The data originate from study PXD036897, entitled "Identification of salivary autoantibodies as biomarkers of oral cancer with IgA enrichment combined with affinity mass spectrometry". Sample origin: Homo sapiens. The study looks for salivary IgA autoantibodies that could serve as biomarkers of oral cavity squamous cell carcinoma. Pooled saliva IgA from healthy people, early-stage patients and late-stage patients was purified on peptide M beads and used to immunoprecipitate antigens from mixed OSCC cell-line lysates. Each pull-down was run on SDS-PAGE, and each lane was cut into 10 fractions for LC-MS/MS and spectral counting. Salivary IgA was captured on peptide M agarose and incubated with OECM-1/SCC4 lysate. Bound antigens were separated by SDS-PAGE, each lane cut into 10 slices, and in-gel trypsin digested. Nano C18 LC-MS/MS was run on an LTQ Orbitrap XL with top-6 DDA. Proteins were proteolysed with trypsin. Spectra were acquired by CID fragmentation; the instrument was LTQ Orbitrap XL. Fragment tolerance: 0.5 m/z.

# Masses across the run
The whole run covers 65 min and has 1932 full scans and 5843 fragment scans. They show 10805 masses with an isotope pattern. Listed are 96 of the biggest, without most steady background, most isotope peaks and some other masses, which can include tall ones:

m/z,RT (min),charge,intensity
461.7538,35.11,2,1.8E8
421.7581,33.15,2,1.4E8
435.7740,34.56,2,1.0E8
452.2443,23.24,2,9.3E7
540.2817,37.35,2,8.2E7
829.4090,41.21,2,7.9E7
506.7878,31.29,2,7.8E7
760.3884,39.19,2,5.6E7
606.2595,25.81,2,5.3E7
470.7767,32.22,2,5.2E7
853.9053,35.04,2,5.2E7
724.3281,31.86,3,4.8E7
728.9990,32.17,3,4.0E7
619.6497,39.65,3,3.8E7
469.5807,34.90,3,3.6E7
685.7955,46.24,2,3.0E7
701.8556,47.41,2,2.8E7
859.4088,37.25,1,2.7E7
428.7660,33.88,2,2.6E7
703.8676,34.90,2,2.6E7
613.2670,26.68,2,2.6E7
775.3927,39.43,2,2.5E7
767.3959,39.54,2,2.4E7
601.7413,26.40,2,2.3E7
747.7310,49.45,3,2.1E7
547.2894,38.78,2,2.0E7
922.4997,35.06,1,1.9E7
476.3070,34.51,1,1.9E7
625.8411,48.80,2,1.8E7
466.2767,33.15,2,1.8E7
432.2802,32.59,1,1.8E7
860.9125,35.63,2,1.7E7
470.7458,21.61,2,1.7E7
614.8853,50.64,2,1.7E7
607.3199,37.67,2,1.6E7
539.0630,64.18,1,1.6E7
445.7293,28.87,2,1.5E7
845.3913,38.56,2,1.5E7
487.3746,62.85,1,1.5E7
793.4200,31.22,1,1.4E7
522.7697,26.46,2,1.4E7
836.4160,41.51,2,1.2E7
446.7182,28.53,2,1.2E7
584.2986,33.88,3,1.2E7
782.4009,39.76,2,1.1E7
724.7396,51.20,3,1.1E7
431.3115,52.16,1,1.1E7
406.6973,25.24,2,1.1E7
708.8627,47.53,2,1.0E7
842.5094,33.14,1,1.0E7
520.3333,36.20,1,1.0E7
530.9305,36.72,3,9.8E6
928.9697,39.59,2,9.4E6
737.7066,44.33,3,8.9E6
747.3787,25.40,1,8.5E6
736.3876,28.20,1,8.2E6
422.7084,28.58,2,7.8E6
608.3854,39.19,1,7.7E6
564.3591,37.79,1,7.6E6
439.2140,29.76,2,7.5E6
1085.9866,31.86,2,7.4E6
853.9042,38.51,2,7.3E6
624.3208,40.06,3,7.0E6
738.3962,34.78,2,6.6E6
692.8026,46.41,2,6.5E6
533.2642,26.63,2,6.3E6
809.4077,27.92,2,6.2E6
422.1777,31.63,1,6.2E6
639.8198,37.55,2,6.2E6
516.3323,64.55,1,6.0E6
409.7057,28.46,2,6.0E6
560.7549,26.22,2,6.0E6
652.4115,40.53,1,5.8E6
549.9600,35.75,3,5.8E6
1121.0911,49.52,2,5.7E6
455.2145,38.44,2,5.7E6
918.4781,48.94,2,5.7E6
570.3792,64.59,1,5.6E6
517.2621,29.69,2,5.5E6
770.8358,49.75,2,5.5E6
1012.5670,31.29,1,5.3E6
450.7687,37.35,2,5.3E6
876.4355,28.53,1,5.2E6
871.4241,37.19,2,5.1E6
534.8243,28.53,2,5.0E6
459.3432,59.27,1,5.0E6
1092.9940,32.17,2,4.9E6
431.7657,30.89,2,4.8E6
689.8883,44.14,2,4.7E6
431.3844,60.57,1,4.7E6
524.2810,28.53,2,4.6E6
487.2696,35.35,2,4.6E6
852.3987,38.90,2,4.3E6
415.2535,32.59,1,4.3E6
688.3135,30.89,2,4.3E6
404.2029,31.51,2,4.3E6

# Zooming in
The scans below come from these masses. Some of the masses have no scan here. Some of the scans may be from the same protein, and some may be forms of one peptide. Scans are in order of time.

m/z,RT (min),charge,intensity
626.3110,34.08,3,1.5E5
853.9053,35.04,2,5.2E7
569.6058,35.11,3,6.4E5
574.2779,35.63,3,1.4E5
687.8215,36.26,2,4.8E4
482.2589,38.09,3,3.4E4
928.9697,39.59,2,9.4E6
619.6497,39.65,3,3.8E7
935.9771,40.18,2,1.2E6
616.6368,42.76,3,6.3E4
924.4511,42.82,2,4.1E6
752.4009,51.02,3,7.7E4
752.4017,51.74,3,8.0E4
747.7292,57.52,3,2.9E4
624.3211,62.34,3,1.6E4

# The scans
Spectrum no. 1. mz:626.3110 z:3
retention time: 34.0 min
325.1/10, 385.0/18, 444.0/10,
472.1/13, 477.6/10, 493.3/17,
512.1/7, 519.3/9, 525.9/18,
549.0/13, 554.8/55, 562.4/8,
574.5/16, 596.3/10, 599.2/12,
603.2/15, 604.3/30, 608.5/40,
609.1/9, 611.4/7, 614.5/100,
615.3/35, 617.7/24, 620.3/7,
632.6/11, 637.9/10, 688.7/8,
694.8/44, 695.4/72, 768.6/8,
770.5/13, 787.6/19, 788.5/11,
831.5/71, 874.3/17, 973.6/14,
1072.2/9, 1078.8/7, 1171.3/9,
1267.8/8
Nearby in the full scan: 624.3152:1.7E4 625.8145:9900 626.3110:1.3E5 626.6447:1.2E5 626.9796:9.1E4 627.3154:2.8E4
Fragment ions: -
Rank 1: unidentified

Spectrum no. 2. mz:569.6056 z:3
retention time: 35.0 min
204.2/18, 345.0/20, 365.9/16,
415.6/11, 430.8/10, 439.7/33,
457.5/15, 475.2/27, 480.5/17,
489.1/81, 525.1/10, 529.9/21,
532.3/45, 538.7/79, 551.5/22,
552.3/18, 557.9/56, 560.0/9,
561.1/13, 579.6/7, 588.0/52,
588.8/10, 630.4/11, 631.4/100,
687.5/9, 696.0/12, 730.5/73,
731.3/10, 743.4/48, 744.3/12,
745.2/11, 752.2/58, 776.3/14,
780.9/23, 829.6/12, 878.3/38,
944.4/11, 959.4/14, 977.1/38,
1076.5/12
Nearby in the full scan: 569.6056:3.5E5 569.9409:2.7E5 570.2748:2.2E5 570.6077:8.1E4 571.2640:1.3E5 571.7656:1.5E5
Fragment ions:
  204.2 y2
  365.9 y7++
  415.6 y8++
  430.8 b8-H2O++
  439.7 b8++
  489.1 b9++ or b5
  529.9 b10-H2O++
  532.3 y5
  538.7 b10++
  588.0 b11++
  631.4 y6
  696.0 b13++
  730.5 y7
  731.3 y7 M+1
  743.4 b14-H2O++
  752.2 b14++
  780.9 b15++ or y15-H2O++
  829.6 y8
  878.3 b8
  944.4 y9
  959.4 b9-H2O
  1076.5 b10
Rank 1: QSSGENC[Carbamidomethyl]DVVVNTLGK
Conf.: near certain
Alternatives: none found
From: Polymeric immunoglobulin receptor (PIGR, P01833)

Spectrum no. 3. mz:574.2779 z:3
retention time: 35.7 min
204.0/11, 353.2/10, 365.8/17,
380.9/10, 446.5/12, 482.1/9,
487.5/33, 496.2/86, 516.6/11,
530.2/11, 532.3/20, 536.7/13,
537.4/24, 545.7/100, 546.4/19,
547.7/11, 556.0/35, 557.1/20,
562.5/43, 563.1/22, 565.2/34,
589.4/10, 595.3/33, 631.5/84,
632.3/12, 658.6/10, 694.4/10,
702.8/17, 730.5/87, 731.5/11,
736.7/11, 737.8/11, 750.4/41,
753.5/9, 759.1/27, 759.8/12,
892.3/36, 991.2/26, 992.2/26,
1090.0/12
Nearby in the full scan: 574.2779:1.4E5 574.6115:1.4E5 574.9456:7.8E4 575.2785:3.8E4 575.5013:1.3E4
Fragment ions:
  204.0 y2
  365.8 y7++
  446.5 b8++
  487.5 b9-H2O++
  496.2 b9++
  532.3 y5
  536.7 b10-H2O++
  545.7 b10++
  595.3 b11++
  631.5 y6
  632.3 y6 M+1
  702.8 b13++
  730.5 y7
  731.5 y7 M+1
  750.4 b14-H2O++
  753.5 y14++
  892.3 b8
  991.2 b9
Rank 1: QSSGE[Methyl]NC[Carbamidomethyl]DVVVNTLGK
Conf.: long shot
Alternatives: QSSGENC[Carbamidomethyl]D[Methyl]VVVNTLGK (long shot)
Localization is not certain.
From: Polymeric immunoglobulin receptor (PIGR, P01833), if the peptide is right

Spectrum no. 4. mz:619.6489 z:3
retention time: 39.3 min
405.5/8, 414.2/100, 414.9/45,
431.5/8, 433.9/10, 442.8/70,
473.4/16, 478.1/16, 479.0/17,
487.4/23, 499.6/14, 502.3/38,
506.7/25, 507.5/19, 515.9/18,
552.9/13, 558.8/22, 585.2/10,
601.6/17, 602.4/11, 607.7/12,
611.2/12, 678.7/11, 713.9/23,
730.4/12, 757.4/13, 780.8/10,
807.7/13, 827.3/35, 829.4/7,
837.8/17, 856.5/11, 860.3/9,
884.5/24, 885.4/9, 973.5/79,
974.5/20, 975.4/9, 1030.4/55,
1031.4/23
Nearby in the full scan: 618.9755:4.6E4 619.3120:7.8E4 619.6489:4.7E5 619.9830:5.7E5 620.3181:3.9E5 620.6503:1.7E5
Fragment ions:
  414.2 y8++ or y4-NH3
  442.8 y9++
  487.4 b9++
  499.6 y10++
  502.3 y5
  515.9 b10++
  678.7 b13++
  713.9 b14++
  730.4 y7
  757.4 y14++
  807.7 y15++
  827.3 y8
  860.3 b8
  884.5 y9
  885.4 y9 M+1
  973.5 b9
  974.5 b9 M+1
  1030.4 b10
  1031.4 b10 M+1
Rank 1: GSVTFHC[Carbamidomethyl]ALGPEVANVAK
Conf.: near certain
Alternatives: none found
From: Polymeric immunoglobulin receptor (PIGR, P01833)

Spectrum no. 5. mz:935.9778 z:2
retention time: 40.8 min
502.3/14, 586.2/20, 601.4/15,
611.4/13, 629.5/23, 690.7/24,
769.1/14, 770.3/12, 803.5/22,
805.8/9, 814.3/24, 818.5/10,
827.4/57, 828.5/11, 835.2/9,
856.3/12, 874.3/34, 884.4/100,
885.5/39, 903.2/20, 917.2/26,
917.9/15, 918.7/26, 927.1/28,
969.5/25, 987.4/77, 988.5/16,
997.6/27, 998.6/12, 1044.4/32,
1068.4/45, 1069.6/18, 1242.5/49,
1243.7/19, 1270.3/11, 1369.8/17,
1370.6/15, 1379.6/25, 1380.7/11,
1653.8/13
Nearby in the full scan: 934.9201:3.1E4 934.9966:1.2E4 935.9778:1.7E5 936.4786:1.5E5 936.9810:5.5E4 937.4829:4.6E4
Against scan 4, the neutral mass is about 14.02 Da heavier. The peaks in common include scan 4's y5, y8 and y9. Moved by the same mass, divided by the ion's charge: that scan's b8 to 874.3, b9 to 987.4, b10 to 1044.4, y15++ to 814.3.
Fragment ions:
  502.3 y5
  601.4 y6
  611.4 b6-H2O
  629.5 b6
  690.7 y13++
  803.5 b7
  814.3 y15++
  827.4 y8
  828.5 y8 M+1
  856.3 b8-H2O
  874.3 b8
  884.4 y9
  885.5 y9 M+1
  927.1 prec-H2O++
  969.5 b9-H2O
  987.4 b9
  988.5 b9 M+1
  997.6 y10
  998.6 y10 M+1
  1044.4 b10
  1068.4 y11
  1069.6 y11 M+1
  1242.5 y12
  1270.3 b12
  1369.8 b13
  1370.6 b13 M+1
  1379.6 y13
  1380.7 y13 M+1
  1653.8 b16
Rank 1: GSVTFHC[Propionamide]ALGPEVANVAK
Conf.: very likely
Alternatives: none found
From: Polymeric immunoglobulin receptor (PIGR, P01833)

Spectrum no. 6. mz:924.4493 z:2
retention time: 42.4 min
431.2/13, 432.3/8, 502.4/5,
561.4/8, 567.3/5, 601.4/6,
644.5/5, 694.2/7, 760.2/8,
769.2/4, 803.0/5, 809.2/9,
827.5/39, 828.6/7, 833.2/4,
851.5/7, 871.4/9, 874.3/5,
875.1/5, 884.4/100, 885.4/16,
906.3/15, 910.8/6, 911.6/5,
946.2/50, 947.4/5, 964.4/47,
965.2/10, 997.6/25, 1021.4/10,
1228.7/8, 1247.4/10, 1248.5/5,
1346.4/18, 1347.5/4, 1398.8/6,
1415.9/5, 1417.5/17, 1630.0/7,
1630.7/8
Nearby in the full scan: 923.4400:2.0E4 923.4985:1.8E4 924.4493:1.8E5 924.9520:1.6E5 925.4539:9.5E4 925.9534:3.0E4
Fragment ions:
  431.2 y4
  502.4 y5
  803.0 y15++
  809.2 y8-H2O
  827.5 y8
  828.6 y8 M+1
  833.2 b8-H2O
  884.4 y9
  885.4 y9 M+1
  946.2 b9-H2O
  947.4 b9-H2O M+1
  964.4 b9
  965.2 b9 M+1
  997.6 y10
  1021.4 b10
  1247.4 b12
  1248.5 b12 M+1
  1346.4 b13
  1347.5 b13 M+1
  1417.5 b14
  1630.7 b16
Rank 1: GSVTFHC[Trioxidation]ALGPEVANVAK
Conf.: long shot
Alternatives: none found
From: Polymeric immunoglobulin receptor (PIGR, P01833), if the peptide is right

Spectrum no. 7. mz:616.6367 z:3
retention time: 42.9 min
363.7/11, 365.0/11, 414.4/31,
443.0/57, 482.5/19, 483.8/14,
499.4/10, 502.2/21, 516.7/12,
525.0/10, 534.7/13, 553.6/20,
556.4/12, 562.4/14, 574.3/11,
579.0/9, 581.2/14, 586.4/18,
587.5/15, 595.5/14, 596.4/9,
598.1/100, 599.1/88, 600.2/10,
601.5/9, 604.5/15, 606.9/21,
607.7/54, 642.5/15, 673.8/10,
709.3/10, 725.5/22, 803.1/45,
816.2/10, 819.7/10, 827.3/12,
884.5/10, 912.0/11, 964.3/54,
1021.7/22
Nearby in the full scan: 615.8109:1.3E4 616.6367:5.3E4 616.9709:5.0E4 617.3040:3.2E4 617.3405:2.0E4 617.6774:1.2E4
Relative to scan 4, this peptide measures about 9.04 Da lighter. The peaks in common include scan 4's y5, y8, y9, y9++ and y10++. Shifted by that mass, divided by the ion's charge: scan 4's b9 to 964.3, b9++ to 482.5, b13++ to 673.8, b14++ to 709.3, y15++ to 803.1.
Fragment ions:
  414.4 y8++
  443.0 y9++
  482.5 b9++
  499.4 y10++
  502.2 y5
  534.7 y11++
  673.8 b13++
  709.3 b14++
  803.1 y15++
  816.2 b16++
  827.3 y8
  884.5 y9
  964.3 b9
Rank 1: GSVTFHC[Trioxidation]ALGPEVANVAK
Conf.: likely
Alternatives: none found
From: Polymeric immunoglobulin receptor (PIGR, P01833), if the peptide is right

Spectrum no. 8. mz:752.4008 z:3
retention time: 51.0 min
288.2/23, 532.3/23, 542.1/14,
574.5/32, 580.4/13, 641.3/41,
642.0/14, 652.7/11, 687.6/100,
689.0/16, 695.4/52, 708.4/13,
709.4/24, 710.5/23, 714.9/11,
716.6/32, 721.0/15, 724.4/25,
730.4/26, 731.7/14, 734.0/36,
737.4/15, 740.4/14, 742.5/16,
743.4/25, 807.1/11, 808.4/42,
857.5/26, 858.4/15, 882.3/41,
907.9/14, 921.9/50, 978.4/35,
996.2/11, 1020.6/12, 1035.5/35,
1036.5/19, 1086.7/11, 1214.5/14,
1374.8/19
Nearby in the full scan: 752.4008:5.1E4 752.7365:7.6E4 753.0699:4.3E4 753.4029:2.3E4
Fragment ions: -
Rank 1: unknown

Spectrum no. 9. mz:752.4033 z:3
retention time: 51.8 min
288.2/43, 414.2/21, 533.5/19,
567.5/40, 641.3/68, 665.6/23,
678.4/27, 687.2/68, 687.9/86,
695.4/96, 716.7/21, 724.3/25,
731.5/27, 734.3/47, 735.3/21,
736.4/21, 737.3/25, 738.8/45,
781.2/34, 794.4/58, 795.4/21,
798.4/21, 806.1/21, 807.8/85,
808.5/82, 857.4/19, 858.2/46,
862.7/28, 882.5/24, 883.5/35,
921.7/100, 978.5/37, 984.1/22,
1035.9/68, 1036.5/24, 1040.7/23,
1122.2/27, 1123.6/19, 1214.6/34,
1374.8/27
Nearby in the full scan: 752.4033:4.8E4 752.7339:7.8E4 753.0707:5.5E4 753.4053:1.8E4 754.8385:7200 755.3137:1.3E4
Fragment ions:
  288.2 y2
  414.2 b4
  567.5 y9++
  641.3 b6
  678.4 y11-H2O++ or y5-NH3
  687.2 y11++
  695.4 y5
  731.5 b13++
  781.2 b14++
  794.4 y6
  795.4 y6 M+1
  807.8 y13++
  857.4 y14++
  862.7 b15++
  882.5 b8
  921.7 y15++
  978.5 y16++
  1035.9 y17++
  1036.5 y8
Rank 1: NADLQVLKPE[Methyl]PELVYEDLR
Conf.: very likely
Alternatives: none found
From: Polymeric immunoglobulin receptor (PIGR, P01833)

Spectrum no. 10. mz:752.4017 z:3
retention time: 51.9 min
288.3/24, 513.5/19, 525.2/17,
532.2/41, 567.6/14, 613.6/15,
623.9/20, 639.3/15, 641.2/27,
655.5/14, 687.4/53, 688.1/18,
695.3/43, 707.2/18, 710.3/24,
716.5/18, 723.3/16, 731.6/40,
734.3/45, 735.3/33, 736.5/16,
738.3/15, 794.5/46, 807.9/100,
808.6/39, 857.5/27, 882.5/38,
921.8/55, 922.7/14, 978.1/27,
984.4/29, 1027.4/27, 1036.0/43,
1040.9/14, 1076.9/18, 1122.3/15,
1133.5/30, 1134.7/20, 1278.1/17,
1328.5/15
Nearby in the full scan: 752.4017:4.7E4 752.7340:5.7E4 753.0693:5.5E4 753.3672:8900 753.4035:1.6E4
Same precursor as scan 9 and at about the same time. The peaks in common include scan 9's y6, y9++, y11++, y13++, y14++, y15++, y16++ and y17++.
Fragment ions:
  288.3 y2
  525.2 b5-NH3
  532.2 y4
  567.6 y9++
  639.3 y10++
  641.2 b6
  687.4 y11++
  695.3 y5
  731.6 b13++
  794.5 y6
  807.9 y13++
  857.5 y14++
  882.5 b8
  921.8 y15++
  978.1 y16++
  984.4 b17++
  1036.0 y17++
  1040.9 b18++
  1133.5 y9
Rank 1: NADLQVLKPE[Methyl]PELVYEDLR
Conf.: very likely
Alternatives: none found
From: Polymeric immunoglobulin receptor (PIGR, P01833)

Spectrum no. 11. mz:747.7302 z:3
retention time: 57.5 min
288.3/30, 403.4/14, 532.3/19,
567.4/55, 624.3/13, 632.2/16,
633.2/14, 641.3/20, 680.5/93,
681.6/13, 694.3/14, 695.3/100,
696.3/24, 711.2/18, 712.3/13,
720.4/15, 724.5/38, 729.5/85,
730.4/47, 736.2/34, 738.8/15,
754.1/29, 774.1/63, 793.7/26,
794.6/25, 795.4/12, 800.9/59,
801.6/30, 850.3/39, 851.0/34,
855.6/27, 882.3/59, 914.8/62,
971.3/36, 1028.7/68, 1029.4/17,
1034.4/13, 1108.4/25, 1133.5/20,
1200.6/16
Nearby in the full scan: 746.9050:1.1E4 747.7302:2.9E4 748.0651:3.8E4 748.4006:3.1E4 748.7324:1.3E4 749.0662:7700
Compared with scan 10, this peptide measures about 14.01 Da lighter. Shared peaks include scan 10's b6, b8, y2, y4, y5, y9 and y9++. Shifted by that mass, divided by the ion's charge: that scan's b13++ to 724.5, b18++ to 1034.4, y10++ to 632.2, y11++ to 680.5, y13++ to 800.9.
Fragment ions:
  288.3 y2
  403.4 y3
  532.3 y4
  567.4 y9++
  624.3 b6-NH3
  632.2 y10++
  641.3 b6
  680.5 y11++
  695.3 y5
  696.3 y5 M+1
  724.5 b13++
  774.1 b14++
  800.9 y13++
  850.3 y14++
  855.6 b15++
  882.3 b8
  914.8 y15++
  971.3 y16++
  1028.7 y17++
  1034.4 b18++
  1108.4 b10
  1133.5 y9
Rank 1: NADLQVLKPEPELVYEDLR
Conf.: near certain
Alternatives: none found
From: Polymeric immunoglobulin receptor (PIGR, P01833)

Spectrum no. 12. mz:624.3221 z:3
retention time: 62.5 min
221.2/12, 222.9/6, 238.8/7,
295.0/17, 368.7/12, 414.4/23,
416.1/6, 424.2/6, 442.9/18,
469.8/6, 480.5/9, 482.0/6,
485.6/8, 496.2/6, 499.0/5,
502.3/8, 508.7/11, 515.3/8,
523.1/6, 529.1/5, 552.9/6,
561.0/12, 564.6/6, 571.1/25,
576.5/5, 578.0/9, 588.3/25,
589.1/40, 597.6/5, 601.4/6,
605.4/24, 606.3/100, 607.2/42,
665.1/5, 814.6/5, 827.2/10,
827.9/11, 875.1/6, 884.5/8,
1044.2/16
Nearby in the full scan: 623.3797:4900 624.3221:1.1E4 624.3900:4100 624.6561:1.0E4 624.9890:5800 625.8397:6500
Fragment ions:
  414.4 y8++ or y4-NH3
  442.9 y9++
  502.3 y5
  523.1 b10++
  576.5 y16+++
  601.4 y6
  605.4 y17+++
  814.6 y15++
  884.5 y9
Rank 1: GSVTFHC[Propionamide]ALGPEVANVAK
Conf.: long shot
Alternatives: none found
From: Polymeric immunoglobulin receptor (PIGR, P01833), if the peptide is right

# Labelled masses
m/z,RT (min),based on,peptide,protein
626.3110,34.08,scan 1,unknown,-
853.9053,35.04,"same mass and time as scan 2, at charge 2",QSSGENC[Carbamidomethyl]DVVVNTLGK,PIGR
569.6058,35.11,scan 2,QSSGENC[Carbamidomethyl]DVVVNTLGK,PIGR
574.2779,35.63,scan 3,QSSGE[Methyl]NC[Carbamidomethyl]DVVVNTLGK (only a guess),"PIGR, if the peptide is right"
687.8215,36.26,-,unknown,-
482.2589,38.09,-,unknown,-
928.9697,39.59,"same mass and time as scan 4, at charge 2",GSVTFHC[Carbamidomethyl]ALGPEVANVAK,PIGR
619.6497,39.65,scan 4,GSVTFHC[Carbamidomethyl]ALGPEVANVAK,PIGR
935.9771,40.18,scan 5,GSVTFHC[Propionamide]ALGPEVANVAK,PIGR
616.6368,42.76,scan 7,GSVTFHC[Trioxidation]ALGPEVANVAK (uncertain),"PIGR, if the peptide is right"
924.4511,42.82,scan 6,GSVTFHC[Trioxidation]ALGPEVANVAK (only a guess),"PIGR, if the peptide is right"
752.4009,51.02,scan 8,unknown,-
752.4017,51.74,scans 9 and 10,NADLQVLKPE[Methyl]PELVYEDLR,PIGR
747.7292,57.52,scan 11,NADLQVLKPEPELVYEDLR,PIGR
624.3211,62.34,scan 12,GSVTFHC[Propionamide]ALGPEVANVAK (only a guess),"PIGR, if the peptide is right"

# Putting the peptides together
- Scans 2, 4, 5, 9, 10 and 11: 3 peptides of Polymeric immunoglobulin receptor (PIGR, P01833). These scans cover residues 232-268 and 273-288 of its 764 residues. Scans 3, 6, 7 and 12 may belong here too.